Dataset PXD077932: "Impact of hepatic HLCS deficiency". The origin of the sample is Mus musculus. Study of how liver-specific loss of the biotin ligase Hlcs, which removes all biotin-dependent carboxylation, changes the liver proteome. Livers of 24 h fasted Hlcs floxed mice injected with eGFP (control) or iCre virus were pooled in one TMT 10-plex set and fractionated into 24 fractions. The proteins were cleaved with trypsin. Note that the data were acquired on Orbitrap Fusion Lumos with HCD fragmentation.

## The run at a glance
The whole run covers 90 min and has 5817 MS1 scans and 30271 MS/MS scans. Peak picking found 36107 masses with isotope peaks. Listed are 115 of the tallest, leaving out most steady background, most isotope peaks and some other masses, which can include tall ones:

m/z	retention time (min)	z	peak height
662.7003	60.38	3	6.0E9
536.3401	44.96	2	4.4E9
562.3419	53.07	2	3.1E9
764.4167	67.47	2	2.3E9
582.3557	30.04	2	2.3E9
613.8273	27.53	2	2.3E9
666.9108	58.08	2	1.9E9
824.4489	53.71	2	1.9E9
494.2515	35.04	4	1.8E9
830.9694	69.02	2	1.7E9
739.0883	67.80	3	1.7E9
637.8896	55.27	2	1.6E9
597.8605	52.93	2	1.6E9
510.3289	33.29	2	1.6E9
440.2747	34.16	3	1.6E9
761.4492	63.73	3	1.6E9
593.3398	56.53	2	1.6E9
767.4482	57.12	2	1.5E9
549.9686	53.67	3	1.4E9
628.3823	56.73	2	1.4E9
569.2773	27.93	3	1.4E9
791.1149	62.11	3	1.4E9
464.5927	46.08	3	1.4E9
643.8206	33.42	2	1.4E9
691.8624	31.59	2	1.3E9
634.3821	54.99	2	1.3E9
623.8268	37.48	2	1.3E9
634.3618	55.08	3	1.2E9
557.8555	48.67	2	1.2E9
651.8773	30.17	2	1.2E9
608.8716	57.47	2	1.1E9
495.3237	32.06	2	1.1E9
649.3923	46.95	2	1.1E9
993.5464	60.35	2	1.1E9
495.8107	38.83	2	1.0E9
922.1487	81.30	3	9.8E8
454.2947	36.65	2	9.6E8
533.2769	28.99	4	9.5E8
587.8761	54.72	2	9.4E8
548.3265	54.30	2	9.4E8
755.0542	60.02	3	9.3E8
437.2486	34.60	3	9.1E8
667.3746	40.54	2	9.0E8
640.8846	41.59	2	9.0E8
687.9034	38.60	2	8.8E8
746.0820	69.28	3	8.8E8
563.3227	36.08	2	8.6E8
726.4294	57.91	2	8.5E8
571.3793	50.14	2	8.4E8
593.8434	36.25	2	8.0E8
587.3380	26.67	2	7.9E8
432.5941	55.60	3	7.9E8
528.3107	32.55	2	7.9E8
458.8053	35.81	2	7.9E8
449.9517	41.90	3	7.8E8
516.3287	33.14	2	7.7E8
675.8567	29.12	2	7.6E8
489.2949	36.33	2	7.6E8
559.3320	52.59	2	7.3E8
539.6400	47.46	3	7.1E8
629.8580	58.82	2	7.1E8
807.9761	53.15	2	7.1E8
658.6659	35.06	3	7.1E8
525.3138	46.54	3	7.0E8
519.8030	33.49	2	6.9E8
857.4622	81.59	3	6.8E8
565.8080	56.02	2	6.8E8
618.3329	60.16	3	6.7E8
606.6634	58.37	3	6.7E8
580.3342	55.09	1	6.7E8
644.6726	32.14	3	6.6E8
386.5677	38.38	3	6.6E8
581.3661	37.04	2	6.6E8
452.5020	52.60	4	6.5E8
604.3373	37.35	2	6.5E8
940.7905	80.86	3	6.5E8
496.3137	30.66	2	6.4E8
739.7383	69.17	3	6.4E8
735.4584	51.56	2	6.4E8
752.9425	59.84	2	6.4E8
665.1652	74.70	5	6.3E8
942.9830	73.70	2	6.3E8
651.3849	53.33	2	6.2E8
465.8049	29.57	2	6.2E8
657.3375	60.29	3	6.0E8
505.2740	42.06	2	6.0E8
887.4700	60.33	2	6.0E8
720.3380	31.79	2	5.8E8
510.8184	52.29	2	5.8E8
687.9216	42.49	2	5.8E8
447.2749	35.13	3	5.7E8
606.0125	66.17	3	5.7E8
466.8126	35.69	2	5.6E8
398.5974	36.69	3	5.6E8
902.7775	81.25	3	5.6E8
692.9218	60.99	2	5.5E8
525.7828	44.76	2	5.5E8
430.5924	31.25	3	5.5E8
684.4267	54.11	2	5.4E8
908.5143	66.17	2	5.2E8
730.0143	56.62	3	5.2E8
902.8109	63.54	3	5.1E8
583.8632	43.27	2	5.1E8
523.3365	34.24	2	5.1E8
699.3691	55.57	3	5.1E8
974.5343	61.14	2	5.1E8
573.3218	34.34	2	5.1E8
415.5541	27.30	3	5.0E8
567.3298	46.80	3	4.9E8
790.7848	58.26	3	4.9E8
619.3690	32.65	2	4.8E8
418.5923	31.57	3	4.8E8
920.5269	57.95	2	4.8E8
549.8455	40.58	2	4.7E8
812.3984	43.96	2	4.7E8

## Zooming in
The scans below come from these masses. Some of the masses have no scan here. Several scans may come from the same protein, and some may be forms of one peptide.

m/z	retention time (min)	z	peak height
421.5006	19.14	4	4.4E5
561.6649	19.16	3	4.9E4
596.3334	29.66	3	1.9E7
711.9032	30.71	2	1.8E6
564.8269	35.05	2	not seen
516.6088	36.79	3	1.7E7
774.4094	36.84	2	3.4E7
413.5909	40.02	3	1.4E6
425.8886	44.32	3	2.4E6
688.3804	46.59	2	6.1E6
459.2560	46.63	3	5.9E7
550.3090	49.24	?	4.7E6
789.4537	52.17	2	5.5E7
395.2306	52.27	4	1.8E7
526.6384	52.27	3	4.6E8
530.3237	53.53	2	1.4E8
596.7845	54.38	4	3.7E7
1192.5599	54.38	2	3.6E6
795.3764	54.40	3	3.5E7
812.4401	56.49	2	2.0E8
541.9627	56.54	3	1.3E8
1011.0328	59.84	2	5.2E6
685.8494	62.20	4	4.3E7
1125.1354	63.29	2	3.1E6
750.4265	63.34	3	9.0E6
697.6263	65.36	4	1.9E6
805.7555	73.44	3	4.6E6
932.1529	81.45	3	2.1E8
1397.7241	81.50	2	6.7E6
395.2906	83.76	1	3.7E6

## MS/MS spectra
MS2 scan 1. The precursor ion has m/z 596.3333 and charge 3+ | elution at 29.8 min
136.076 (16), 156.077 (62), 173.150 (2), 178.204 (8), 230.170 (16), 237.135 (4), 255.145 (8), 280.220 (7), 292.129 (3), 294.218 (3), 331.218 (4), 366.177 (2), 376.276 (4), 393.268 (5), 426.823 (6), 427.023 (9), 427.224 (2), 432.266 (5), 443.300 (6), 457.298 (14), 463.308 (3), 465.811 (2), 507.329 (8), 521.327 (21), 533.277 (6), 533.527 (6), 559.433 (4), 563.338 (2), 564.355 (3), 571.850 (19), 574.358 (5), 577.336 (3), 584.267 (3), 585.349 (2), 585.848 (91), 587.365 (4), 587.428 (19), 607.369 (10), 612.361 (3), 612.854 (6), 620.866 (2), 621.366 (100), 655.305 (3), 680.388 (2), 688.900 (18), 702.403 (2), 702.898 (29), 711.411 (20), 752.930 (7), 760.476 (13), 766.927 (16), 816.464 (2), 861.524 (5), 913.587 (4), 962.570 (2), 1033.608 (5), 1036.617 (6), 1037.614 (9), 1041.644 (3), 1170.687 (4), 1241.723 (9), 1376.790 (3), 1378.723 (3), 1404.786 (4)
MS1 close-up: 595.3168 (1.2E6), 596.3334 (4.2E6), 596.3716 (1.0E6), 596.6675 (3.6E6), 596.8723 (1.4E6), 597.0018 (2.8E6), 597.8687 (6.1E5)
Candidate: [TMT6plex]-K[TMT6plex]PTQQEAYQVH, probability 99%
Source protein: Choline dehydrogenase, mitochondrial (Chdh, Q8BJ64)
Peak identities: 136.08 -> immonium Y, 156.08 -> y1, 230.17 -> whole tag, 237.14 -> y2-H2O, 255.15 -> y2, 292.13 -> int(YQ), 294.22 -> b1++, 366.18 -> y3-NH3, 393.27 -> b3++, 457.30 -> b4++, 521.33 -> b5++, 559.43 -> a1, 577.34 -> b6-NH3++, 584.27 -> int(PTQQE), 585.85 -> b6++, 587.43 -> b1, 612.36 -> b7-H2O++, 612.85 -> b7-NH3++, 621.37 -> b7++, 655.31 -> int(PTQQEA), 702.90 -> b8++, 766.93 -> b9++, 816.46 -> b10++, 913.59 -> b4, 1041.64 -> b5, 1170.69 -> b6, 1241.72 -> b7, 1376.79 -> a8, 1404.79 -> b8

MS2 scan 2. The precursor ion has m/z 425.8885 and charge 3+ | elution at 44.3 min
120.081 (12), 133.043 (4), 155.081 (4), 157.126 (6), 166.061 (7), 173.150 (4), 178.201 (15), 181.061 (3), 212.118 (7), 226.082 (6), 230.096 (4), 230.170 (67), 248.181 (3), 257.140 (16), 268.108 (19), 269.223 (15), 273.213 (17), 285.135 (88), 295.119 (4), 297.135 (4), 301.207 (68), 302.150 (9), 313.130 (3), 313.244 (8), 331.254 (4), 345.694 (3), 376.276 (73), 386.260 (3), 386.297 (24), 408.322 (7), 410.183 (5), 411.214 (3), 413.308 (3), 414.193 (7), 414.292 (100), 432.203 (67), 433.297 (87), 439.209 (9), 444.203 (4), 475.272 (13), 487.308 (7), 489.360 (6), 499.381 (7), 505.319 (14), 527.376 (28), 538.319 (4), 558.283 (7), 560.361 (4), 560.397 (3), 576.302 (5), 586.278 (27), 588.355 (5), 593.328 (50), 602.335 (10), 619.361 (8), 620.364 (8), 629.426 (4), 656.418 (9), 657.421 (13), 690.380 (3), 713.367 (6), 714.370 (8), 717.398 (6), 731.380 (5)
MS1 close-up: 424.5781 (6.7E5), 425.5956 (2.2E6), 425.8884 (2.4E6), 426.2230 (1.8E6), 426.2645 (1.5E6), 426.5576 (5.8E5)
Candidate: FHFPGPC[Carbamidomethyl]GK[TMT6plex], probability 99%
Source protein: NAD-dependent protein deacylase sirtuin-5, mitochondrial (Sirt5, Q8K2C6)
Peak identities: 120.08 -> immonium F, 133.04 -> immonium C(cam), 155.08 -> int(PG), 230.17 -> whole tag, 257.14 -> a2, 285.14 -> b2, 302.15 -> int(FPG), 345.69 -> y4++, 376.28 -> y1, 414.19 -> b3-H2O, 432.20 -> b3, 433.30 -> y2, 439.21 -> int(HFPG), 558.28 -> a5, 576.30 -> y3-NH3, 586.28 -> b5, 593.33 -> y3, 690.38 -> y4

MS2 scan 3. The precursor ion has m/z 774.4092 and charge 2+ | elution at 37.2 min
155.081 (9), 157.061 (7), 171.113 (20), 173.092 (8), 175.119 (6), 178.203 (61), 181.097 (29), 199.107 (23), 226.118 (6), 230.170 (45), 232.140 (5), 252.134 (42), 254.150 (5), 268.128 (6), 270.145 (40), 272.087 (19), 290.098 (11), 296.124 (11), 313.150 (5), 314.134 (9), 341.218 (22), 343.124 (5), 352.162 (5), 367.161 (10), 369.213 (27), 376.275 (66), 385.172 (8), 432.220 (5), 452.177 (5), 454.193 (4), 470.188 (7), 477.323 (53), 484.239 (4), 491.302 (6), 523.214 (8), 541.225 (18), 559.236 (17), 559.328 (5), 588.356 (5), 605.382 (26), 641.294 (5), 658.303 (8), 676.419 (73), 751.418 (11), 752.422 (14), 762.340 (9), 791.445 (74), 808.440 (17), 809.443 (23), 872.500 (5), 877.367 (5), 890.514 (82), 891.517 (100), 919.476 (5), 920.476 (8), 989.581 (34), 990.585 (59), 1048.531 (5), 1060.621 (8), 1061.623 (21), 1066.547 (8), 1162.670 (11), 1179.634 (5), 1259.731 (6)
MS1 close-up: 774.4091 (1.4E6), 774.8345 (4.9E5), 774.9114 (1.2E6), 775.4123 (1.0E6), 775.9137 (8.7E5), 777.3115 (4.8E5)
Candidate: SSDPTAVVDAQTK[TMT6plex], probability 99%
Source protein: Choline dehydrogenase, mitochondrial (Chdh, Q8BJ64)
Peak identities: 155.08 -> int(TA-H2O), 157.06 -> b2-H2O, 171.11 -> int(AV), 173.09 -> int(TA), 181.10 -> int(PT-H2O), 199.11 -> int(PT), 230.17 -> whole tag, 252.13 -> int(PTA-H2O), 270.15 -> int(PTA), 272.09 -> b3-H2O, 290.10 -> b3, 296.12 -> int(DPT-H2O), 314.13 -> int(DPT), 369.21 -> int(PTAV), 376.28 -> y1, 385.17 -> int(DPTA), 470.19 -> b5-H2O, 477.32 -> y2, 541.23 -> b6-H2O, 559.24 -> b6, 588.36 -> y3-NH3, 605.38 -> y3, 658.30 -> b7, 676.42 -> y4, 791.45 -> y5, 872.50 -> y6-H2O, 890.51 -> y6, 989.58 -> y7, 1060.62 -> y8

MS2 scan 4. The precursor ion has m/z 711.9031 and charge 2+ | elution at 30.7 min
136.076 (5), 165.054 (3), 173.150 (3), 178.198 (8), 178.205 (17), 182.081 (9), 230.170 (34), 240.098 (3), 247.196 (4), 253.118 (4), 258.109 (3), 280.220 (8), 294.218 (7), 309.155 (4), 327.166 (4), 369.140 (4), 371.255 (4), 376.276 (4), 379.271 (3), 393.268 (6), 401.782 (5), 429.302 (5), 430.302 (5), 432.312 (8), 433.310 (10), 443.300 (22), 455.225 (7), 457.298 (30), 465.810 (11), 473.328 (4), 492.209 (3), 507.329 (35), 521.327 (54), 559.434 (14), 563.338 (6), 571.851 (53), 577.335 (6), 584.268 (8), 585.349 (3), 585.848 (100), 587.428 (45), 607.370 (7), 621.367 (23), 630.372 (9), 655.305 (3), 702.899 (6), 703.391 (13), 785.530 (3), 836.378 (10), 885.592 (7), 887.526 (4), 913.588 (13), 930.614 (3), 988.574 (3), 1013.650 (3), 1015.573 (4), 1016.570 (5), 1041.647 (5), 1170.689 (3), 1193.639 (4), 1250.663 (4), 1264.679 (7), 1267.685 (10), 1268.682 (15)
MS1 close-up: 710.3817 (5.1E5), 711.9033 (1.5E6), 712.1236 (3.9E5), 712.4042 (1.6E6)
Compared with scan 1, this peptide measures about 364.19 Da lighter. The peaks in common include scan 1's b1, b4, b4++, b5, b5++, b6, b6++ and b7++.
Candidate: [TMT6plex]-K[TMT6plex]PTQQEAY, probability 99%
Source protein: Choline dehydrogenase, mitochondrial (Chdh, Q8BJ64)
Peak identities: 136.08 -> immonium Y, 182.08 -> y1, 230.17 -> whole tag, 240.10 -> int(QE-H2O), 253.12 -> y2, 258.11 -> int(QE), 309.16 -> int(PTQ-H2O), 327.17 -> int(PTQ), 455.23 -> int(PTQQ), 457.30 -> b4++, 492.21 -> y4-H2O, 521.33 -> b5++, 559.43 -> a1, 577.34 -> b6-NH3++, 584.27 -> int(PTQQE), 585.85 -> b6++, 587.43 -> b1, 621.37 -> b7++, 655.31 -> int(PTQQEA), 702.90 -> parent-H2O++, 703.39 -> parent-NH3++, 785.53 -> b3, 836.38 -> y7, 885.59 -> a4, 913.59 -> b4, 1013.65 -> a5, 1041.65 -> b5, 1170.69 -> b6

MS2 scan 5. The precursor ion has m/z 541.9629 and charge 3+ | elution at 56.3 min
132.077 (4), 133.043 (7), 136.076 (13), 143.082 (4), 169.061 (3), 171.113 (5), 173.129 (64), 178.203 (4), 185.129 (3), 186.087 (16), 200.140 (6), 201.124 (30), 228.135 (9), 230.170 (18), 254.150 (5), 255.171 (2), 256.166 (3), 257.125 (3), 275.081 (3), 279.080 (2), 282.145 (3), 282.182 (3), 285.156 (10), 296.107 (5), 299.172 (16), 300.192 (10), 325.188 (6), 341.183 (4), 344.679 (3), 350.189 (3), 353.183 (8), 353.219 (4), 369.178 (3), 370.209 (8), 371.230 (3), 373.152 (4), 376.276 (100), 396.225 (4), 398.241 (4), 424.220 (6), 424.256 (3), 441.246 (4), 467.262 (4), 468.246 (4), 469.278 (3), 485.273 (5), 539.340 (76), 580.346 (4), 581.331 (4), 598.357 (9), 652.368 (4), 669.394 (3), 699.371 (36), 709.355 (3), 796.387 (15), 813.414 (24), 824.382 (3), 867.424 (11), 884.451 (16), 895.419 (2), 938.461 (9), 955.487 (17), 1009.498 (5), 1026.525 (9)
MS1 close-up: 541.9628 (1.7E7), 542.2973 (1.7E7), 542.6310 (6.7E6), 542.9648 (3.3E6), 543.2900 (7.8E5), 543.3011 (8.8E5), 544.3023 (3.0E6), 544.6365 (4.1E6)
Candidate: SLVANLAAANC[Carbamidomethyl]YK[TMT6plex], probability 99%
Source protein: Adenosine kinase (Adk, P55264)
Peak identities: 133.04 -> immonium C(cam), 136.08 -> immonium Y, 143.08 -> int(AA), 171.11 -> int(VA), 173.13 -> a2, 185.13 -> int(LA), 186.09 -> int(AN), 200.14 -> int(NL-CO), 201.12 -> b2, 228.14 -> int(NL), 230.17 -> whole tag, 256.17 -> int(LAA), 257.13 -> int(AAN), 275.08 -> int(NC[Carbamidomethyl]), 282.18 -> b3-H2O, 285.16 -> int(VAN), 299.17 -> int(ANL), 300.19 -> b3, 350.19 -> y3++, 353.22 -> b4-H2O, 370.21 -> int(ANLA), 371.23 -> b4, 376.28 -> y1, 398.24 -> int(LVAN), 467.26 -> b5-H2O, 468.25 -> b5-NH3, 485.27 -> b5, 539.34 -> y2, 580.35 -> b6-H2O, 581.33 -> b6-NH3, 598.36 -> b6, 652.37 -> b7-NH3, 669.39 -> b7, 699.37 -> y3, 796.39 -> y4-NH3, 813.41 -> y4, 867.42 -> y5-NH3, 884.45 -> y5, 938.46 -> y6-NH3, 955.49 -> y6, 1009.50 -> y7-NH3, 1026.53 -> y7

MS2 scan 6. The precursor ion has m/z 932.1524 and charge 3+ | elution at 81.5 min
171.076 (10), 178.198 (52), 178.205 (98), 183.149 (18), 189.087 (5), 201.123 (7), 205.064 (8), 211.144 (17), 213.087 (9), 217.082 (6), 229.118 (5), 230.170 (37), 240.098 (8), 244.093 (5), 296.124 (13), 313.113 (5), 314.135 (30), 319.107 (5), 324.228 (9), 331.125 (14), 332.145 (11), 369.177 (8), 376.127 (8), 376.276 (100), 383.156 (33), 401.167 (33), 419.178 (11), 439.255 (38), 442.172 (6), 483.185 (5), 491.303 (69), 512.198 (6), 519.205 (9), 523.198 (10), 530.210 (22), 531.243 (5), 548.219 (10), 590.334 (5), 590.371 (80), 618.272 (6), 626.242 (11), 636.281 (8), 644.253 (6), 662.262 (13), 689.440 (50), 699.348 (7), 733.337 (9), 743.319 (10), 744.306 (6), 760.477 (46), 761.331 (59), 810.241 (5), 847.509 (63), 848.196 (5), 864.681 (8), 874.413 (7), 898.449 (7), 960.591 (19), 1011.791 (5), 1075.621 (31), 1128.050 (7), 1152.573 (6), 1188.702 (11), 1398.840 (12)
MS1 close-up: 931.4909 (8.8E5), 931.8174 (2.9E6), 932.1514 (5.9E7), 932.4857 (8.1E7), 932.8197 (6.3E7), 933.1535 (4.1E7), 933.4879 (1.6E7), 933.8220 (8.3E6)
Candidate: [Acetyl]-TSTSENVLFGM[Oxidation]GNPLLDISAVVDK[TMT6plex], probability 99%
Source protein: a variant or close relative of Adenosine kinase (Adk, P55264)
Peak identities: 171.08 -> int(ST-H2O), 183.15 -> int(PL-CO), 189.09 -> int(ST), 201.12 -> int(IS), 205.06 -> int(GM[Oxidation]), 211.14 -> int(PL), 213.09 -> b2-H2O, 217.08 -> int(SE), 229.12 -> int(LD), 230.17 -> whole tag, 244.09 -> int(EN), 313.11 -> int(SEN-H2O), 314.14 -> b3-H2O, 319.11 -> int(M[Oxidation]GN), 324.23 -> int(PLL), 331.13 -> int(SEN), 332.15 -> b3, 376.13 -> int(GM[Oxidation]GN), 376.28 -> y1, 401.17 -> b4-H2O, 419.18 -> b4, 439.26 -> int(PLLD), 491.30 -> y2, 530.21 -> b5-H2O, 548.22 -> b5, 590.37 -> y3, 644.25 -> b6-H2O, 662.26 -> b6, 689.44 -> y4, 733.34 -> a7, 743.32 -> b7-H2O, 744.31 -> b7-NH3, 760.48 -> y5, 761.33 -> b7, 847.51 -> y6, 874.41 -> b8, 960.59 -> y7, 1075.62 -> y8, 1188.70 -> y9, 1398.84 -> y11

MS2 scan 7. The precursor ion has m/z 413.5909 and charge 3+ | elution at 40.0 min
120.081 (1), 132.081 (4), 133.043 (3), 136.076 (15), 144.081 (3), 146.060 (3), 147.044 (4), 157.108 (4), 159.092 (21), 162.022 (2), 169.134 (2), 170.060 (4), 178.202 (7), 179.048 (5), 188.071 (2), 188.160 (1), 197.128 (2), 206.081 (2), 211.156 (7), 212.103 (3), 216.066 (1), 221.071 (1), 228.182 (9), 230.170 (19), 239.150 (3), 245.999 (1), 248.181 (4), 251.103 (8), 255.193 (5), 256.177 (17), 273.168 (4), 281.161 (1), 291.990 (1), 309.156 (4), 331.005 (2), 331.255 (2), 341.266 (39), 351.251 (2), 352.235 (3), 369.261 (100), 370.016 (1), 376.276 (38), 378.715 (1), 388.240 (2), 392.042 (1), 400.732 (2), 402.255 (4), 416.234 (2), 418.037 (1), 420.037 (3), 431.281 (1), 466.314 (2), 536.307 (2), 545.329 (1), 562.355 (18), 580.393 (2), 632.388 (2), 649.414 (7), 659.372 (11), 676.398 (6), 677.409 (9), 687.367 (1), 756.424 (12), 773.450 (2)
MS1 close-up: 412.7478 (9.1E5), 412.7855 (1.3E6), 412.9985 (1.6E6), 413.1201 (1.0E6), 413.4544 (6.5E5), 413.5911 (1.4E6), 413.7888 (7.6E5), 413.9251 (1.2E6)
Candidate: RVLPPNWK[TMT6plex], probability 99%
Source protein: Small ribosomal subunit protein uS15 (Rps13, P62301)
Peak identities: 120.08 -> b2-NH3++, 159.09 -> immonium W, 212.10 -> int(PN), 228.18 -> a2, 230.17 -> whole tag, 239.15 -> b2-NH3, 256.18 -> b2, 273.17 -> y2-NH3++, 309.16 -> int(PPN), 341.27 -> a3, 351.25 -> b3-H2O, 352.24 -> b3-NH3, 369.26 -> b3, 376.28 -> y1, 378.72 -> y4-NH3++, 466.31 -> b4, 545.33 -> y2-NH3, 562.36 -> y2, 649.41 -> a6, 659.37 -> y3-NH3, 676.40 -> y3, 677.41 -> b6, 756.42 -> y4-NH3, 773.45 -> y4

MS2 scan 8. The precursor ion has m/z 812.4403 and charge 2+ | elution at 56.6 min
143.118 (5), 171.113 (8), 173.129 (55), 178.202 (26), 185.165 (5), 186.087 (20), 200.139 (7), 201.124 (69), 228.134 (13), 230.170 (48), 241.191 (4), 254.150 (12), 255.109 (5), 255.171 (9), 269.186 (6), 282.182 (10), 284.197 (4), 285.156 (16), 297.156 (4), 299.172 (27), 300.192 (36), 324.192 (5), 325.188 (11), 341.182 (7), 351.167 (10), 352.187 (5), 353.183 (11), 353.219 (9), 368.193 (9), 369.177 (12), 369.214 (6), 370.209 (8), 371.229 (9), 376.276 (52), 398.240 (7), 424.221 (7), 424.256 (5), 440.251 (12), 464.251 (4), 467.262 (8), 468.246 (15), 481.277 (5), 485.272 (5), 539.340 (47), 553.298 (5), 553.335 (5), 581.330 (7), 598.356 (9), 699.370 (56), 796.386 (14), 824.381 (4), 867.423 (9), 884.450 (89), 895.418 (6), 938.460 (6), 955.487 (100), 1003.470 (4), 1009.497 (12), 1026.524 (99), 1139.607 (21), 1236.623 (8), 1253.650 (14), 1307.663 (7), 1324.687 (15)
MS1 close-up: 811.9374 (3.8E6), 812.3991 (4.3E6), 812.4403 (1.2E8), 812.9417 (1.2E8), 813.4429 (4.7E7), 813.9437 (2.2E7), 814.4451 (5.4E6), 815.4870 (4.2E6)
The same neutral mass as scan 5, at another charge and at about the same time. Recurring here: scan 5's b5, b6, y1, y2, y3, y5, y6 and y7.
Candidate: SLVANLAAANC[Carbamidomethyl]YK[TMT6plex], probability 99%
Source protein: Adenosine kinase (Adk, P55264)
Peak identities: 143.12 -> int(VA-CO), 171.11 -> int(VA), 173.13 -> a2, 186.09 -> int(AN), 200.14 -> int(NL-CO), 201.12 -> b2, 228.13 -> int(NL), 230.17 -> whole tag, 282.18 -> b3-H2O, 284.20 -> int(LVA), 285.16 -> int(VAN), 299.17 -> int(ANL), 300.19 -> b3, 353.22 -> b4-H2O, 370.21 -> int(ANLA), 371.23 -> b4, 376.28 -> y1, 398.24 -> int(LVAN), 467.26 -> b5-H2O, 468.25 -> b5-NH3, 485.27 -> b5, 539.34 -> y2, 581.33 -> b6-NH3, 598.36 -> b6, 699.37 -> y3, 796.39 -> y4-NH3, 867.42 -> y5-NH3, 884.45 -> y5, 938.46 -> y6-NH3, 955.49 -> y6, 1009.50 -> y7-NH3, 1026.52 -> y7, 1139.61 -> y8, 1236.62 -> y9-NH3, 1253.65 -> y9, 1307.66 -> y10-NH3, 1324.69 -> y10

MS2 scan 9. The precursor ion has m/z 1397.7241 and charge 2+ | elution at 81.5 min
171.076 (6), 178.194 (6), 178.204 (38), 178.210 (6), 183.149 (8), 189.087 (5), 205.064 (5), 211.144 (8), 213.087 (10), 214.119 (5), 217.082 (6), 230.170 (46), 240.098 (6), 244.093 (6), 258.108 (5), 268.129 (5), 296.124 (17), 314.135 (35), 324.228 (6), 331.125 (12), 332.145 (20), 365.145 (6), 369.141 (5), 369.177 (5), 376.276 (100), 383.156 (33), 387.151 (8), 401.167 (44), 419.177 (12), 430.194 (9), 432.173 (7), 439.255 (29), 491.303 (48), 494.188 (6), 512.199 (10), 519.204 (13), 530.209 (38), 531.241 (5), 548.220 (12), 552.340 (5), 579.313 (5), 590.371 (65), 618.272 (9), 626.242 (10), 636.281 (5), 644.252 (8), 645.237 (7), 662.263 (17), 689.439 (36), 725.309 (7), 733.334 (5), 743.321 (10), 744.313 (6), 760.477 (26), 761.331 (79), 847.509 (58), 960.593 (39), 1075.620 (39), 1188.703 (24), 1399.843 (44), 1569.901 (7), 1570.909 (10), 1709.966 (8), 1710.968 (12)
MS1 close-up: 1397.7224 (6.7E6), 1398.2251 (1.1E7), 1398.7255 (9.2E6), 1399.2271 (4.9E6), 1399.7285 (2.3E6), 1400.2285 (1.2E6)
The same neutral mass as scan 6, in a different charge state and at about the same time. Shared peaks include that scan's y2, y3, y4, y5, y6, y7, y8 and y9.
Candidate: [Acetyl]-TSTSENVLFGM[Oxidation]GNPLLDISAVVDK[TMT6plex], probability 99%
Source protein: a variant or close relative of Adenosine kinase (Adk, P55264)
Peak identities: 171.08 -> int(ST-H2O), 183.15 -> int(PL-CO), 189.09 -> int(ST), 205.06 -> int(GM[Oxidation]), 211.14 -> int(PL), 213.09 -> b2-H2O, 214.12 -> int(NV), 217.08 -> int(SE), 230.17 -> whole tag, 244.09 -> int(EN), 314.14 -> b3-H2O, 324.23 -> int(PLL), 331.13 -> int(SEN), 332.15 -> b3, 376.28 -> y1, 401.17 -> b4-H2O, 419.18 -> b4, 430.19 -> int(SENV), 432.17 -> int(TSEN), 439.26 -> int(PLLD), 491.30 -> y2, 530.21 -> b5-H2O, 548.22 -> b5, 552.34 -> int(PLLDI), 590.37 -> y3, 644.25 -> b6-H2O, 645.24 -> b6-NH3, 662.26 -> b6, 689.44 -> y4, 733.33 -> a7, 743.32 -> b7-H2O, 760.48 -> y5, 761.33 -> b7, 847.51 -> y6, 960.59 -> y7, 1075.62 -> y8, 1188.70 -> y9, 1569.90 -> y13, 1570.91 -> y13 M+1, 1709.97 -> y15-CH4SO, 1710.97 -> y15-CH4SO M+1

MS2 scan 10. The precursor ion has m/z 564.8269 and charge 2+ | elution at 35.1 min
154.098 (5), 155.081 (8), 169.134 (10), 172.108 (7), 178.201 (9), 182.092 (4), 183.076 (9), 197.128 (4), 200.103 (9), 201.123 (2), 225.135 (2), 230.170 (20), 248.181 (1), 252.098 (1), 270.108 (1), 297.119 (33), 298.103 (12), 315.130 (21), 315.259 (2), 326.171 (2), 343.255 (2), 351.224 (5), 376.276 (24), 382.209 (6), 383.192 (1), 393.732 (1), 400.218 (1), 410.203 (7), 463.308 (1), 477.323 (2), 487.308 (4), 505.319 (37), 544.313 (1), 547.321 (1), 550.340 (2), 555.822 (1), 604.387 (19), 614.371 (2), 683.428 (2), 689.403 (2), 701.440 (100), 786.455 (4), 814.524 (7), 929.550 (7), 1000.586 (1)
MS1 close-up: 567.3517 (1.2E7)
Candidate: QADLPVEK[TMT6plex], probability 99%
Source protein: Intracellular hyaluronan-binding protein 4 (Habp4, Q9JKS5)
Peak identities: 169.13 -> int(PV-CO), 172.11 -> a2, 182.09 -> b2-H2O, 183.08 -> b2-NH3, 197.13 -> int(PV), 200.10 -> b2, 230.17 -> whole tag, 297.12 -> b3-H2O, 298.10 -> b3-NH3, 315.13 -> b3, 326.17 -> int(DLP), 351.22 -> y4++, 376.28 -> y1, 410.20 -> b4-H2O, 487.31 -> y2-H2O, 505.32 -> y2, 555.82 -> parent-H2O++, 604.39 -> y3, 683.43 -> y4-H2O, 701.44 -> y4, 814.52 -> y5, 929.55 -> y6, 1000.59 -> y7

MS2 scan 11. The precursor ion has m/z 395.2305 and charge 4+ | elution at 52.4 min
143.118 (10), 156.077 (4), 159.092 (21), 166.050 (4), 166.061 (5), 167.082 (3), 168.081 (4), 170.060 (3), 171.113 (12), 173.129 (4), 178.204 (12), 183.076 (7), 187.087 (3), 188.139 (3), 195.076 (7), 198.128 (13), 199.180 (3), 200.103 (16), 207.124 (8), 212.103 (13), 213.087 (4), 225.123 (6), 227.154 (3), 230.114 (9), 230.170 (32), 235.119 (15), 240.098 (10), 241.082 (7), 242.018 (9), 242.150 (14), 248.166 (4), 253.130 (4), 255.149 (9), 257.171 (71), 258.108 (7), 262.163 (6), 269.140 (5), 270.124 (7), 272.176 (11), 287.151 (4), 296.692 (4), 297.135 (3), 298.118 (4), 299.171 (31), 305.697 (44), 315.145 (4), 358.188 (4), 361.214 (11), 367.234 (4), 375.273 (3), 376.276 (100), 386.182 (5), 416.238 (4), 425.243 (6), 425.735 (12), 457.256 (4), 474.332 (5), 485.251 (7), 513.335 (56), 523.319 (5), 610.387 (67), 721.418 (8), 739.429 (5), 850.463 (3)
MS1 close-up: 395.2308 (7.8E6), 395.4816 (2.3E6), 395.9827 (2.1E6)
Candidate: VAQWLIQEPHK[TMT6plex], probability 99%
Source protein: Adenosine kinase (Adk, P55264)
Peak identities: 143.12 -> a2, 159.09 -> immonium W, 171.11 -> b2, 200.10 -> int(AQ), 207.12 -> int(PH-CO), 230.11 -> int(QE-CO), 230.17 -> whole tag, 235.12 -> int(PH), 240.10 -> int(QE-H2O), 242.15 -> int(IQ), 257.17 -> y2++, 258.11 -> int(QE), 287.15 -> int(QW-CO), 299.17 -> b3, 305.70 -> y3++, 315.15 -> int(QW), 361.21 -> y4-H2O++, 376.28 -> y1, 386.18 -> int(AQW), 425.24 -> y5-H2O++, 425.74 -> y5-NH3++, 457.26 -> a4, 485.25 -> b4, 513.34 -> y2, 610.39 -> y3, 721.42 -> y4-H2O, 739.43 -> y4, 850.46 -> y5-NH3

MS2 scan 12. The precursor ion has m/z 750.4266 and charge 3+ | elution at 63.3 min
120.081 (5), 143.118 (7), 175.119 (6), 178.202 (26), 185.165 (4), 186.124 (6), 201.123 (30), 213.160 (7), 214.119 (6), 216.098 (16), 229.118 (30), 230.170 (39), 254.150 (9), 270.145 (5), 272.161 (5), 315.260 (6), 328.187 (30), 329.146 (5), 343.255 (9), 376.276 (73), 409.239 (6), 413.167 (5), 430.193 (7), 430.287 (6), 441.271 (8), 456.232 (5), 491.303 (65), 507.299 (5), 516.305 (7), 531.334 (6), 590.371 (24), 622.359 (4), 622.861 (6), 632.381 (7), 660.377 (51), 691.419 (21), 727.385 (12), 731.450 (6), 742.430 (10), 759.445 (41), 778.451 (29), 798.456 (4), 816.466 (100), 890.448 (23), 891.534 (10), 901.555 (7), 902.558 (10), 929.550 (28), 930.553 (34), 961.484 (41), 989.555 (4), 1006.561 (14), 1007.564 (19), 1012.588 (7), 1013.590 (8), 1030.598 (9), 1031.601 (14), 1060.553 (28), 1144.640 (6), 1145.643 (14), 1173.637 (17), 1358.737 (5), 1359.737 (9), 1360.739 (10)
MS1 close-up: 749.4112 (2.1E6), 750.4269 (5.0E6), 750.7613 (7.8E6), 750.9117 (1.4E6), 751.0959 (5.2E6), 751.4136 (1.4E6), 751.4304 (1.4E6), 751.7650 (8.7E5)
Candidate: [TMT6plex]-ISTEVGITNVDLSTVDK[TMT6plex], probability 99%
Source protein: Dolichyl-diphosphooligosaccharide--protein glycosyltransferase subunit 2 (Rpn2, Q9DBG6)
Peak identities: 186.12 -> int(NV-CO), 201.12 -> int(LS), 214.12 -> int(NV), 216.10 -> int(TN), 229.12 -> int(EV), 230.17 -> whole tag, 254.15 -> int(GIT-H2O), 272.16 -> int(GIT), 315.26 -> a1, 328.19 -> int(VDL), 329.15 -> int(NVD), 343.26 -> b1, 376.28 -> y1, 430.19 -> int(TNVD), 430.29 -> b2, 491.30 -> y2, 531.33 -> b3, 590.37 -> y3, 632.38 -> a4, 660.38 -> b4, 691.42 -> y4, 731.45 -> a5, 759.45 -> b5, 778.45 -> y5, 798.46 -> b6-H2O, 816.47 -> b6, 891.53 -> y6, 901.56 -> a7, 929.55 -> b7, 1006.56 -> y7, 1012.59 -> b8-H2O, 1013.59 -> b8-H2O M+1, 1030.60 -> b8, 1144.64 -> b9, 1358.74 -> b11, 1359.74 -> b11 M+1, 1360.74 -> b11 M+2

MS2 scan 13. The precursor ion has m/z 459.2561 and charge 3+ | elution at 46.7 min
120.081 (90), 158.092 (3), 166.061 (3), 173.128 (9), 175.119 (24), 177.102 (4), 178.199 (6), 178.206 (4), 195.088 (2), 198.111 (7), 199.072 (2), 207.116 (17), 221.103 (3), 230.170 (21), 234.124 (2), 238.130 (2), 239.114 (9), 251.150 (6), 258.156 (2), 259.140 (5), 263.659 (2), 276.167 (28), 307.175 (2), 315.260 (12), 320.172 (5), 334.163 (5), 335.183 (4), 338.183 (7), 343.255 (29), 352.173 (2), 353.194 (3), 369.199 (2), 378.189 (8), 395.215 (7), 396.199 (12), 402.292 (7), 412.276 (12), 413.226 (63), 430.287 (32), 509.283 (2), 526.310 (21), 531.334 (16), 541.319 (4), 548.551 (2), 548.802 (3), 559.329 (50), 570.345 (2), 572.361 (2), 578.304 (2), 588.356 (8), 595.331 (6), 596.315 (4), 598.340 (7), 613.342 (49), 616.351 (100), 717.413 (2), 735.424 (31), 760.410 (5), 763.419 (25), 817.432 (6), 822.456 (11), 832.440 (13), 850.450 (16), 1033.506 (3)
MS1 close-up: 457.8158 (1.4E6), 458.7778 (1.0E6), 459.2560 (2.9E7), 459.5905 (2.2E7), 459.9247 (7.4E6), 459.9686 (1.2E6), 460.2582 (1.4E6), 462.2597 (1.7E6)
Candidate: [TMT6plex]-LSEGFSIHTR, probability 99%
Source protein: Proteasome subunit beta type-1 (Psmb1, O09061)
Peak identities: 120.08 -> immonium F, 158.09 -> y1-NH3, 175.12 -> y1, 198.11 -> y3-H2O++, 207.12 -> y3++, 221.10 -> int(HT-H2O), 230.17 -> whole tag, 239.11 -> int(HT), 251.15 -> int(IH), 258.16 -> y2-H2O, 259.14 -> y2-NH3, 263.66 -> y4++, 276.17 -> y2, 307.18 -> y5++, 315.26 -> a1, 320.17 -> int(SIH-H2O), 338.18 -> int(SIH), 343.26 -> b1, 395.22 -> y3-H2O, 396.20 -> y3-NH3, 402.29 -> a2, 412.28 -> b2-H2O, 413.23 -> y3, 430.29 -> b2, 509.28 -> y4-NH3, 526.31 -> y4, 531.33 -> a3, 541.32 -> b3-H2O, 559.33 -> b3, 588.36 -> a4, 595.33 -> y5-H2O, 596.32 -> y5-NH3, 598.34 -> b4-H2O, 613.34 -> y5, 616.35 -> b4, 735.42 -> a5, 760.41 -> y6, 763.42 -> b5, 817.43 -> y7, 822.46 -> a6, 832.44 -> b6-H2O, 850.45 -> b6, 1033.51 -> y9

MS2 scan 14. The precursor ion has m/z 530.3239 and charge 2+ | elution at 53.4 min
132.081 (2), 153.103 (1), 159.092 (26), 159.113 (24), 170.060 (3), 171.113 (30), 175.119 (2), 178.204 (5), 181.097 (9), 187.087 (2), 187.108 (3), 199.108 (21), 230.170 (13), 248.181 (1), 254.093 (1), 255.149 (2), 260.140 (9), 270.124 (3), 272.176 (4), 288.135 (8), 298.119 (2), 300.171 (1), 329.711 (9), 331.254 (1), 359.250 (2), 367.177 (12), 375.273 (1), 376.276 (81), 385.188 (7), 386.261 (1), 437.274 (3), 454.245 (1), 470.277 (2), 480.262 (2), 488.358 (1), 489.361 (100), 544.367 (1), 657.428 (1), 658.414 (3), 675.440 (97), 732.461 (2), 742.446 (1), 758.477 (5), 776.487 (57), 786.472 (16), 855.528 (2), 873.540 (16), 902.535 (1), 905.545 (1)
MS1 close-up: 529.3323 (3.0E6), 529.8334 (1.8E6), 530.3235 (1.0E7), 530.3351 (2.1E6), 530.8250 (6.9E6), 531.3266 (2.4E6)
Candidate: SVPTWLK[TMT6plex], probability 98%
Source protein: Small ribosomal subunit protein uS15 (Rps13, P62301)
Peak identities: 159.09 -> immonium W, 159.11 -> a2, 171.11 -> int(PT-CO), 181.10 -> int(PT-H2O), 187.11 -> b2, 199.11 -> int(PT), 230.17 -> whole tag, 260.14 -> int(TW-CO), 270.12 -> int(TW-H2O), 272.18 -> int(WL-CO), 288.14 -> int(TW), 300.17 -> int(WL), 359.25 -> y1-NH3, 367.18 -> int(PTW-H2O), 376.28 -> y1, 385.19 -> int(PTW), 437.27 -> y5++, 489.36 -> y2, 657.43 -> y3-H2O, 658.41 -> y3-NH3, 675.44 -> y3, 758.48 -> y4-H2O, 776.49 -> y4, 855.53 -> y5-H2O, 873.54 -> y5

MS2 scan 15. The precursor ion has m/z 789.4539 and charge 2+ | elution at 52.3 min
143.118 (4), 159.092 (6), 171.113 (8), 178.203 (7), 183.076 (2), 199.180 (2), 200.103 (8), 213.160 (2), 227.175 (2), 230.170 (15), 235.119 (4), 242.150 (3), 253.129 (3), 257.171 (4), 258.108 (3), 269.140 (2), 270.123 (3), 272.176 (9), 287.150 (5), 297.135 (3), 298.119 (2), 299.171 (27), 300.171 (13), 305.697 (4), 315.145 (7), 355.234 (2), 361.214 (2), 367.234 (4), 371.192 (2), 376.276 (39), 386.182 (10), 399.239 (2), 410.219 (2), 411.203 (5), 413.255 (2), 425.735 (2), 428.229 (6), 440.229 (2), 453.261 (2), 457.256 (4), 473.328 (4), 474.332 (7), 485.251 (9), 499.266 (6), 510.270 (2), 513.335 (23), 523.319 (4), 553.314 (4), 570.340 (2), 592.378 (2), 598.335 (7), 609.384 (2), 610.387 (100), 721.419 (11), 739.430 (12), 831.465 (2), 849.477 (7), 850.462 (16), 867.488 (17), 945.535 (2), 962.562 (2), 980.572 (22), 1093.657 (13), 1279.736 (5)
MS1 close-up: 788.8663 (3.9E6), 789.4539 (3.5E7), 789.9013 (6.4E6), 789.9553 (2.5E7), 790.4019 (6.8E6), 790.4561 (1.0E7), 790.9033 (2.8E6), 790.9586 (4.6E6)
Same neutral mass as scan 11, at another charge and at about the same time. The peaks in common include that scan's b2, b3, b4, y1, y2, y3 and y4.
Candidate: VAQWLIQEPHK[TMT6plex], probability 99%
Source protein: Adenosine kinase (Adk, P55264)
Peak identities: 143.12 -> a2, 159.09 -> immonium W, 171.11 -> b2, 199.18 -> int(LI-CO), 200.10 -> int(AQ), 227.18 -> int(LI), 230.17 -> whole tag, 235.12 -> int(PH), 242.15 -> int(IQ), 258.11 -> int(QE), 272.18 -> int(WL-CO), 287.15 -> int(QW-CO), 299.17 -> b3, 300.17 -> int(WL), 315.15 -> int(QW), 355.23 -> int(LIQ), 371.19 -> int(IQE), 376.28 -> y1, 386.18 -> int(AQW), 413.26 -> int(WLI), 425.74 -> y5-NH3++, 428.23 -> int(QWL), 457.26 -> a4, 485.25 -> b4, 499.27 -> int(AQWL), 513.34 -> y2, 570.34 -> a5, 592.38 -> y3-H2O, 598.34 -> b5, 610.39 -> y3, 721.42 -> y4-H2O, 739.43 -> y4, 849.48 -> y5-H2O, 850.46 -> y5-NH3, 867.49 -> y5, 962.56 -> y6-H2O, 980.57 -> y6, 1093.66 -> y7, 1279.74 -> y8

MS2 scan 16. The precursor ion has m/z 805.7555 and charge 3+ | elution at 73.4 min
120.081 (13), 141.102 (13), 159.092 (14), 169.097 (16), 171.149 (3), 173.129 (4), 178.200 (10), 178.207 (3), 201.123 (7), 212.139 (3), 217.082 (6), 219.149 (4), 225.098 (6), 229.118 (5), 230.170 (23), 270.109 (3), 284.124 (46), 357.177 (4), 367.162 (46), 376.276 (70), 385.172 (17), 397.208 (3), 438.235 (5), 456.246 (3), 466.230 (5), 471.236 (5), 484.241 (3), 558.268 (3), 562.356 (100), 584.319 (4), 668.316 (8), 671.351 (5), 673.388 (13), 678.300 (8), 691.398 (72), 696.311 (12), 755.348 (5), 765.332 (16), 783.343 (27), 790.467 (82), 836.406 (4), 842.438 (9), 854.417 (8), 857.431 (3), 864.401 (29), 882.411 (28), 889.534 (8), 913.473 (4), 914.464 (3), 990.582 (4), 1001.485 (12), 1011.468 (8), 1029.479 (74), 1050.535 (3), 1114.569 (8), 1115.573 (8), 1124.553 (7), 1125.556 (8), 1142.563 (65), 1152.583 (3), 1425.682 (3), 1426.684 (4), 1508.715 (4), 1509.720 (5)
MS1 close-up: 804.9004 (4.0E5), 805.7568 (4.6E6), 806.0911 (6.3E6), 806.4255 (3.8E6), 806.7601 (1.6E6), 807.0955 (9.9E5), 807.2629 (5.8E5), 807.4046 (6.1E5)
Candidate: DGLWSHSVFLPADTVVEWK[TMT6plex], probability 98%
Source protein: Starch-binding domain-containing protein 1 (Stbd1, Q8C7E7)
Peak identities: 120.08 -> immonium F, 141.10 -> int(PA-CO), 159.09 -> immonium W, 169.10 -> int(PA), 173.13 -> int(TV-CO), 201.12 -> int(TV), 217.08 -> int(DT), 225.10 -> int(SH), 229.12 -> int(VE), 230.17 -> whole tag, 284.12 -> int(PAD), 376.28 -> y1, 385.17 -> int(PADT), 397.21 -> int(LPAD), 471.24 -> int(HSVF), 484.24 -> int(PADTV), 562.36 -> y2, 668.32 -> a6, 673.39 -> y3-H2O, 678.30 -> b6-H2O, 691.40 -> y3, 696.31 -> b6, 755.35 -> a7, 765.33 -> b7-H2O, 783.34 -> b7, 790.47 -> y4, 854.42 -> a8, 864.40 -> b8-H2O, 882.41 -> b8, 889.53 -> y5, 990.58 -> y6, 1001.49 -> a9, 1011.47 -> b9-H2O, 1029.48 -> b9, 1114.57 -> a10, 1115.57 -> a10 M+1, 1124.55 -> b10-H2O, 1125.56 -> b10-H2O M+1, 1142.56 -> b10, 1425.68 -> b13, 1426.68 -> b13 M+1, 1508.72 -> b14-H2O, 1509.72 -> b14-H2O M+1

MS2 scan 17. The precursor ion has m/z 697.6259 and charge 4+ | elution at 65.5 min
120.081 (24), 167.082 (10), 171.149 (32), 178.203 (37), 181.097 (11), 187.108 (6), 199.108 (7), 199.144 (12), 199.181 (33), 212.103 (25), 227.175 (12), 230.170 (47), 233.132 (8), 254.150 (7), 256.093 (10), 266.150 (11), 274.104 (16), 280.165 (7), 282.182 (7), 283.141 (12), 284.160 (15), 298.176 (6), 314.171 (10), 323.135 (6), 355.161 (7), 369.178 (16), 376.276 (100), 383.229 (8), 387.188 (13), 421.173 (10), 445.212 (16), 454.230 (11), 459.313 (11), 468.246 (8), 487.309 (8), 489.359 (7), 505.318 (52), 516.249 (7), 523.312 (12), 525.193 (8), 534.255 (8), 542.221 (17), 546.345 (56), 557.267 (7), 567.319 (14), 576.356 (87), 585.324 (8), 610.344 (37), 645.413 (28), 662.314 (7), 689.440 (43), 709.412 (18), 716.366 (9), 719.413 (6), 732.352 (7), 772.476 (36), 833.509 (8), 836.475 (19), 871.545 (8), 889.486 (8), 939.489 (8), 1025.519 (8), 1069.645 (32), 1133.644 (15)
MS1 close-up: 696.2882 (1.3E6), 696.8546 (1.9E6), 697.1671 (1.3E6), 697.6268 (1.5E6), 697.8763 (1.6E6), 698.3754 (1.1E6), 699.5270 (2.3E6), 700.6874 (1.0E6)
Candidate: VVDASIMPSVVSGNLNAPTVM[Oxidation]IAEK[TMT6plex], probability 90%
Source protein: Choline dehydrogenase, mitochondrial (Chdh, Q8BJ64)
Peak identities: 171.15 -> a2, 199.14 -> b2, 230.17 -> whole tag, 256.09 -> int(DAS-H2O), 266.15 -> int(PSV-H2O), 274.10 -> int(DAS), 280.17 -> y3-NH3++, 283.14 -> int(NAP), 284.16 -> int(PSV), 298.18 -> int(PTV), 314.17 -> b3, 376.28 -> y1, 383.23 -> int(PSVV), 387.19 -> int(DASI), 445.21 -> int(PTVM[Oxidation]), 454.23 -> b5-H2O, 487.31 -> y2-H2O, 505.32 -> y2, 576.36 -> y3, 585.32 -> b6, 689.44 -> y4, 716.37 -> b7, 772.48 -> y5-CH4SO, 836.48 -> y5, 871.55 -> y6-CH4SO, 1069.65 -> y8-CH4SO, 1133.64 -> y8

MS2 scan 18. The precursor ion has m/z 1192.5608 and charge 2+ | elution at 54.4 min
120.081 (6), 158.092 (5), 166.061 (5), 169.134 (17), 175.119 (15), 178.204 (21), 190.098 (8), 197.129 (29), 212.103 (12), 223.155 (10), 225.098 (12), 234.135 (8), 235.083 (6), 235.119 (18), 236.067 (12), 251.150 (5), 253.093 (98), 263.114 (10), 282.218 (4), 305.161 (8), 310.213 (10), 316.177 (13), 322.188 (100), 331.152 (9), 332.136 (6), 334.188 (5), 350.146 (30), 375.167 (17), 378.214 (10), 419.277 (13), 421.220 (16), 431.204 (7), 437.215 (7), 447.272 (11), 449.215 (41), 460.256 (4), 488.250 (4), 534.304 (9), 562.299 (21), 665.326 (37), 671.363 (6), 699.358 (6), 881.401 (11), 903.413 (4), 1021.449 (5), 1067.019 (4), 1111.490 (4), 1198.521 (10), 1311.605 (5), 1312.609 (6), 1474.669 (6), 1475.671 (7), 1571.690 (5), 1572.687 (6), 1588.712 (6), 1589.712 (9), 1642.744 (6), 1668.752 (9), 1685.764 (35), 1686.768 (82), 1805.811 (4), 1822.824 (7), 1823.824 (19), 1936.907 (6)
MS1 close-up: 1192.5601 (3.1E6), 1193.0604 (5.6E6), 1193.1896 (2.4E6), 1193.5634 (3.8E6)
Candidate: DHPVIHPNYLSTETDVEDFR, probability 99%
Source protein: Choline dehydrogenase, mitochondrial (Chdh, Q8BJ64)
Peak identities: 120.08 -> immonium F, 158.09 -> y1-NH3, 169.13 -> int(PV-CO), 175.12 -> y1, 197.13 -> int(PV), 212.10 -> int(PN), 223.16 -> int(IH-CO), 225.10 -> a2, 235.08 -> b2-H2O, 235.12 -> int(HP), 251.15 -> int(IH), 253.09 -> b2, 305.16 -> y2-NH3, 310.21 -> int(PVI), 322.19 -> y2, 332.14 -> b3-H2O, 334.19 -> int(HPV), 350.15 -> b3, 375.17 -> int(PNY), 421.22 -> a4, 431.20 -> b4-H2O, 437.22 -> y3, 447.27 -> int(HPVI), 449.22 -> b4, 488.25 -> int(PNYL), 534.30 -> a5, 562.30 -> b5, 665.33 -> y5, 671.36 -> a6, 699.36 -> b6, 881.40 -> y7, 1111.49 -> y9, 1198.52 -> y10, 1311.61 -> y11, 1312.61 -> y11 M+1, 1474.67 -> y12, 1475.67 -> y12 M+1, 1571.69 -> y13-NH3, 1572.69 -> y13-NH3 M+1, 1588.71 -> y13, 1589.71 -> y13 M+1, 1668.75 -> y14-NH3, 1685.76 -> y14, 1805.81 -> y15-NH3, 1822.82 -> y15

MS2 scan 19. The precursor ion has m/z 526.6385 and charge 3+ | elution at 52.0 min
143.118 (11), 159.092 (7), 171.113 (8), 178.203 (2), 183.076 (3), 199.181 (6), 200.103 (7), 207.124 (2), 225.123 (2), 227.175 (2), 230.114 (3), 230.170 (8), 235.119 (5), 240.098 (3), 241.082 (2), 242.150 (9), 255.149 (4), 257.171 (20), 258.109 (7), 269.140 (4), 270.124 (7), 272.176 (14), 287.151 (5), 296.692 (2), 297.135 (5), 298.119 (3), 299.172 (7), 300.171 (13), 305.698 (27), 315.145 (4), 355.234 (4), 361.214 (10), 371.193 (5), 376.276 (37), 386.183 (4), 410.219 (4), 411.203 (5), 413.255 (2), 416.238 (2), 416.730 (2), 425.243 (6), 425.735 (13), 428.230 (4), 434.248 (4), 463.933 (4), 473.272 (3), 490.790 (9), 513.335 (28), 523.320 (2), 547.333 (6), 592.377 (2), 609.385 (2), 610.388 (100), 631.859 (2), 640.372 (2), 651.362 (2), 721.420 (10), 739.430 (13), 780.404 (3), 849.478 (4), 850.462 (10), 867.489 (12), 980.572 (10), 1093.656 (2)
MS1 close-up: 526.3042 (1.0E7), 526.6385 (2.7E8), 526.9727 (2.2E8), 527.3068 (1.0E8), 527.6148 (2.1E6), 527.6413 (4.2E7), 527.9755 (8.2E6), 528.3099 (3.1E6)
Same neutral mass as scan 15, in a different charge state and at about the same time. Recurring here: scan 15's b3, y1, y2, y3, y4, y5, y6 and y7.
Candidate: VAQWLIQEPHK[TMT6plex], probability 99%
Source protein: Adenosine kinase (Adk, P55264)
Peak identities: 143.12 -> a2, 159.09 -> immonium W, 171.11 -> b2, 199.18 -> int(LI-CO), 200.10 -> int(AQ), 207.12 -> int(PH-CO), 227.18 -> int(LI), 230.11 -> int(QE-CO), 230.17 -> whole tag, 235.12 -> int(PH), 240.10 -> int(QE-H2O), 242.15 -> int(IQ), 257.17 -> y2++, 258.11 -> int(QE), 272.18 -> int(WL-CO), 287.15 -> int(QW-CO), 299.17 -> b3, 300.17 -> int(WL), 305.70 -> y3++, 315.15 -> int(QW), 355.23 -> int(LIQ), 361.21 -> y4-H2O++, 371.19 -> int(IQE), 376.28 -> y1, 386.18 -> int(AQW), 413.26 -> int(WLI), 425.24 -> y5-H2O++, 425.74 -> y5-NH3++, 428.23 -> int(QWL), 434.25 -> y5++, 490.79 -> y6++, 513.34 -> y2, 547.33 -> y7++, 592.38 -> y3-H2O, 610.39 -> y3, 631.86 -> y8-NH3++, 640.37 -> y8++, 721.42 -> y4-H2O, 739.43 -> y4, 849.48 -> y5-H2O, 850.46 -> y5-NH3, 867.49 -> y5, 980.57 -> y6, 1093.66 -> y7

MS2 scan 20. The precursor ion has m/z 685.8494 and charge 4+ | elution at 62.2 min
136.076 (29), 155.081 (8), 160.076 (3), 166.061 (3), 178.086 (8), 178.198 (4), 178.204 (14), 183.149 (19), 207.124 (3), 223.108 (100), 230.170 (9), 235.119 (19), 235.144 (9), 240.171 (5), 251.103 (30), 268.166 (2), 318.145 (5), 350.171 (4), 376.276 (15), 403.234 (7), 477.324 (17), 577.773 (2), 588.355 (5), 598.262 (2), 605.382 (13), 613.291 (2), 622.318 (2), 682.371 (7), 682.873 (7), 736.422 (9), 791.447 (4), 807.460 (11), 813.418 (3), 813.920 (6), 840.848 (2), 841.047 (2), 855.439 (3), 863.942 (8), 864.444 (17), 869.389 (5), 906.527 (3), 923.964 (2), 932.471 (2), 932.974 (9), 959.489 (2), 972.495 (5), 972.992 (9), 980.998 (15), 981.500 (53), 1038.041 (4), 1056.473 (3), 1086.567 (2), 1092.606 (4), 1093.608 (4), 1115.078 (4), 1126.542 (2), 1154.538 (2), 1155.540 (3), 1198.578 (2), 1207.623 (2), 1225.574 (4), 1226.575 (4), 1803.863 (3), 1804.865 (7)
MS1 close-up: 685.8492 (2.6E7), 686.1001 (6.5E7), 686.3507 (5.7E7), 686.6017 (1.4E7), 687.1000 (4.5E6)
Candidate: SYVYGPIPHTFDRDWVAMQTK[TMT6plex], probability 99%
Source protein: Cytochrome c oxidase subunit 4 isoform 1, mitochondrial (Cox4i1, P19783)
Peak identities: 136.08 -> immonium Y, 155.08 -> int(GP), 207.12 -> int(PH-CO), 223.11 -> a2, 230.17 -> whole tag, 235.12 -> int(PH), 251.10 -> b2, 268.17 -> int(GPI), 318.15 -> int(YGP), 350.17 -> b3, 376.28 -> y1, 477.32 -> y2, 588.36 -> y3-NH3, 598.26 -> int(PHTFD), 605.38 -> y3, 682.37 -> y9++, 682.87 -> y9++ M+1, 736.42 -> y4, 807.46 -> y5, 813.42 -> y11++, 863.94 -> y12++, 906.53 -> y6, 923.96 -> y13-NH3++, 932.47 -> y13++, 981.00 -> y14++, 1092.61 -> y7, 1093.61 -> y7 M+1

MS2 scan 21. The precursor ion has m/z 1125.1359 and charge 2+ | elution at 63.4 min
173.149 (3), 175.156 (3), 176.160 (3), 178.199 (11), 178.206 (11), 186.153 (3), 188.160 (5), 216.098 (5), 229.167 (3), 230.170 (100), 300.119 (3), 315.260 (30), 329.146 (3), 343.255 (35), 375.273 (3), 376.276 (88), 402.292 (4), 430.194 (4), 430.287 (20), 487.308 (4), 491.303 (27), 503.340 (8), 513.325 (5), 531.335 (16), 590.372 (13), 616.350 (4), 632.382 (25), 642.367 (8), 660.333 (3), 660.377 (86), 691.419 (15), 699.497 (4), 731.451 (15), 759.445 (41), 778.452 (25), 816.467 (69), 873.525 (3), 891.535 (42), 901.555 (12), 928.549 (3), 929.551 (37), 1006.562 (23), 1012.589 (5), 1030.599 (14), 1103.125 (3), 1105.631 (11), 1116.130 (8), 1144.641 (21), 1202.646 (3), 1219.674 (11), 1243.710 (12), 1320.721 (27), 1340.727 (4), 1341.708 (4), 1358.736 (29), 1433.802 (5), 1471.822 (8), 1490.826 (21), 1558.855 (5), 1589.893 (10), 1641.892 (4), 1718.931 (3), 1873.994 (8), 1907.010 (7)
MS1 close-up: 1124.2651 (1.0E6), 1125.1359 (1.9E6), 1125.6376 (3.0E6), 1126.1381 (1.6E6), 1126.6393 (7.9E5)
Same neutral mass as scan 12, at another charge and at about the same time. The peaks in common include scan 12's b11, y1, y2, y3, y4, y5, y6 and y7.
Candidate: [TMT6plex]-ISTEVGITNVDLSTVDK[TMT6plex], probability 99%
Source protein: Dolichyl-diphosphooligosaccharide--protein glycosyltransferase subunit 2 (Rpn2, Q9DBG6)
Peak identities: 216.10 -> int(TN), 230.17 -> whole tag, 315.26 -> a1, 329.15 -> int(NVD), 343.26 -> b1, 376.28 -> y1, 402.29 -> a2, 430.19 -> int(TNVD), 430.29 -> b2, 491.30 -> y2, 503.34 -> a3, 513.33 -> b3-H2O, 531.34 -> b3, 590.37 -> y3, 632.38 -> a4, 642.37 -> b4-H2O, 660.38 -> b4, 691.42 -> y4, 731.45 -> a5, 759.45 -> b5, 778.45 -> y5, 816.47 -> b6, 873.53 -> y6-H2O, 891.54 -> y6, 901.56 -> a7, 929.55 -> b7, 1006.56 -> y7, 1012.59 -> b8-H2O, 1030.60 -> b8, 1105.63 -> y8, 1116.13 -> parent-H2O++, 1144.64 -> b9, 1202.65 -> y9-NH3, 1219.67 -> y9, 1243.71 -> b10, 1320.72 -> y10, 1340.73 -> b11-H2O, 1341.71 -> b11-NH3, 1358.74 -> b11, 1433.80 -> y11, 1471.82 -> b12, 1490.83 -> y12, 1558.86 -> b13, 1589.89 -> y13, 1641.89 -> b14-H2O, 1718.93 -> y14, 1873.99 -> b16, 1907.01 -> y16

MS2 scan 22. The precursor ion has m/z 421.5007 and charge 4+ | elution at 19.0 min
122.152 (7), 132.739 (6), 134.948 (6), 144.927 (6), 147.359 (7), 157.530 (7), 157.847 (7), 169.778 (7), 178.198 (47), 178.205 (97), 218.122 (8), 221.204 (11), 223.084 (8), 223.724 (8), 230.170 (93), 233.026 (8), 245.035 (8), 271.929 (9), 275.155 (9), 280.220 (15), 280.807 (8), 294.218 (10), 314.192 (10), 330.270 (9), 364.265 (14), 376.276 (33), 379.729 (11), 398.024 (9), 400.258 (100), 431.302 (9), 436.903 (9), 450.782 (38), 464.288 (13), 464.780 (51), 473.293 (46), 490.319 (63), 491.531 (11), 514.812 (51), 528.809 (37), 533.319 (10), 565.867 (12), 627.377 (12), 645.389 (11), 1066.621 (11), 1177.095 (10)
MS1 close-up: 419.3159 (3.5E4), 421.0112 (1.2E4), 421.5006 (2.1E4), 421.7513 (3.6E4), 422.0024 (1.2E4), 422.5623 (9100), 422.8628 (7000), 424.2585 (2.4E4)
Candidate: [TMT6plex]-K[TMT6plex]PDEQHNK[TMT6plex], probability 99%
Source protein: AKT-interacting protein (Aktip, Q64362)
Peak identities: 230.17 -> whole tag, 294.22 -> b1++, 314.19 -> y3++, 376.28 -> y1, 400.26 -> b3++, 464.78 -> b4++, 473.29 -> y2-NH3, 490.32 -> y2, 528.81 -> b5++, 627.38 -> y3

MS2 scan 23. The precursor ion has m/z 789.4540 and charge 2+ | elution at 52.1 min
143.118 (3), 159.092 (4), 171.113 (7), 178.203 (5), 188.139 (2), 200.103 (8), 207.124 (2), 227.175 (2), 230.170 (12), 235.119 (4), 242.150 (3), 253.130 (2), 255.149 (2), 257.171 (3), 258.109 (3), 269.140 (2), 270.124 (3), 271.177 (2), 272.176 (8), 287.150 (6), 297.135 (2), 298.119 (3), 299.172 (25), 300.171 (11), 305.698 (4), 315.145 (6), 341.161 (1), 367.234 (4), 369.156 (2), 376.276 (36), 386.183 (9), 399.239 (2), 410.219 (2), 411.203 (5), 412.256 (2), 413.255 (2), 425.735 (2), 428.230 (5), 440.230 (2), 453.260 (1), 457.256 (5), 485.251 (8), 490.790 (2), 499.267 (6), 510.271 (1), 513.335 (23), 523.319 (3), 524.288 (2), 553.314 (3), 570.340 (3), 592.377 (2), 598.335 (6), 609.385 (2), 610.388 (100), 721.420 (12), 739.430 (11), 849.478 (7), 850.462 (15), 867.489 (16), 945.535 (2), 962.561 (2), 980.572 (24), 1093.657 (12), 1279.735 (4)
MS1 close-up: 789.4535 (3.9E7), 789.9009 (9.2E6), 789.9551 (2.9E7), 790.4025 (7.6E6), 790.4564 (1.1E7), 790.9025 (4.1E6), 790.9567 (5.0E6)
The same precursor as scan 15 and at about the same time. Recurring here: scan 15's y1, y2, y3, y4, y5, y6, y7 and y8.
Candidate: VAQWLIQEPHK[TMT6plex], probability 99%
Source protein: Adenosine kinase (Adk, P55264)
Peak identities: 143.12 -> a2, 159.09 -> immonium W, 171.11 -> b2, 200.10 -> int(AQ), 207.12 -> int(PH-CO), 227.18 -> int(LI), 230.17 -> whole tag, 235.12 -> int(PH), 242.15 -> int(IQ), 258.11 -> int(QE), 271.18 -> a3, 272.18 -> int(WL-CO), 287.15 -> int(QW-CO), 299.17 -> b3, 300.17 -> int(WL), 315.15 -> int(QW), 376.28 -> y1, 386.18 -> int(AQW), 413.26 -> int(WLI), 425.74 -> y5-NH3++, 428.23 -> int(QWL), 457.26 -> a4, 485.25 -> b4, 490.79 -> y6++, 499.27 -> int(AQWL), 513.34 -> y2, 570.34 -> a5, 592.38 -> y3-H2O, 598.34 -> b5, 610.39 -> y3, 721.42 -> y4-H2O, 739.43 -> y4, 849.48 -> y5-H2O, 850.46 -> y5-NH3, 867.49 -> y5, 962.56 -> y6-H2O, 980.57 -> y6, 1093.66 -> y7, 1279.74 -> y8

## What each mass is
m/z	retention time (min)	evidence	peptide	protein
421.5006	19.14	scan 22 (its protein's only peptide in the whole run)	[TMT6plex]-K[TMT6plex]PDEQHNK[TMT6plex]	Aktip (rests on one peptide)
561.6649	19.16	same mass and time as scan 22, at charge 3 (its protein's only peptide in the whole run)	[TMT6plex]-K[TMT6plex]PDEQHNK[TMT6plex]	Aktip (rests on one peptide)
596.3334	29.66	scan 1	[TMT6plex]-K[TMT6plex]PTQQEAYQVH	Chdh
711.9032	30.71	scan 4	[TMT6plex]-K[TMT6plex]PTQQEAY	Chdh
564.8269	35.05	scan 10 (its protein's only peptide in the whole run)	QADLPVEK[TMT6plex]	Habp4 (rests on one peptide)
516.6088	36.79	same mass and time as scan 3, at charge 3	SSDPTAVVDAQTK[TMT6plex]	Chdh
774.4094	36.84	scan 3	SSDPTAVVDAQTK[TMT6plex]	Chdh
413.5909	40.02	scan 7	RVLPPNWK[TMT6plex]	Rps13
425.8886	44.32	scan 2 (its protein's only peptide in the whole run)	FHFPGPC[Carbamidomethyl]GK[TMT6plex]	Sirt5 (rests on one peptide)
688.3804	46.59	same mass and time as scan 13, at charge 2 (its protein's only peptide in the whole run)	[TMT6plex]-LSEGFSIHTR	Psmb1 (rests on one peptide)
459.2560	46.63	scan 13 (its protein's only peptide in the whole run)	[TMT6plex]-LSEGFSIHTR	Psmb1 (rests on one peptide)
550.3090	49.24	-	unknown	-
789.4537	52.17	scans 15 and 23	VAQWLIQEPHK[TMT6plex]	Adk
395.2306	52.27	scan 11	VAQWLIQEPHK[TMT6plex]	Adk
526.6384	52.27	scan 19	VAQWLIQEPHK[TMT6plex]	Adk
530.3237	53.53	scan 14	SVPTWLK[TMT6plex]	Rps13
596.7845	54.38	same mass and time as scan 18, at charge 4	DHPVIHPNYLSTETDVEDFR	Chdh
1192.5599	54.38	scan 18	DHPVIHPNYLSTETDVEDFR	Chdh
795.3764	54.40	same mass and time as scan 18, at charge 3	DHPVIHPNYLSTETDVEDFR	Chdh
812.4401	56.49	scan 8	SLVANLAAANC[Carbamidomethyl]YK[TMT6plex]	Adk
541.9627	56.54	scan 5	SLVANLAAANC[Carbamidomethyl]YK[TMT6plex]	Adk
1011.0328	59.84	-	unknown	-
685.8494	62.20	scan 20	SYVYGPIPHTFDRDWVAMQTK[TMT6plex]	Cox4i1
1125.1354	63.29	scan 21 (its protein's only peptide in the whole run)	[TMT6plex]-ISTEVGITNVDLSTVDK[TMT6plex]	Rpn2 (rests on one peptide)
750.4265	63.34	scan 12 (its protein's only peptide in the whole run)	[TMT6plex]-ISTEVGITNVDLSTVDK[TMT6plex]	Rpn2 (rests on one peptide)
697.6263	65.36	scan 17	VVDASIMPSVVSGNLNAPTVM[Oxidation]IAEK[TMT6plex]	Chdh
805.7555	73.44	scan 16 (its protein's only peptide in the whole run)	DGLWSHSVFLPADTVVEWK[TMT6plex]	Stbd1 (rests on one peptide)
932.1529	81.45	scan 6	[Acetyl]-TSTSENVLFGM[Oxidation]GNPLLDISAVVDK[TMT6plex]	a variant or close relative of Adk
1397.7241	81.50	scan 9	[Acetyl]-TSTSENVLFGM[Oxidation]GNPLLDISAVVDK[TMT6plex]	a variant or close relative of Adk
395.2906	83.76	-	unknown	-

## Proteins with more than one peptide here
- Scans 1, 3, 4, 17 and 18: 5 peptides of Choline dehydrogenase, mitochondrial (Chdh, Q8BJ64). These scans cover residues 415-425, 446-465, 523-535 and 544-568 of its 596 residues.
- Scans 5, 6, 8, 9, 11, 15, 19 and 23: 3 peptides of Adenosine kinase (Adk, P55264) or of its close relatives.
- Scans 7 and 14: 2 peptides of Small ribosomal subunit protein uS15 (Rps13, P62301). These scans cover residues 21-27 and 133-140 of its 151 residues.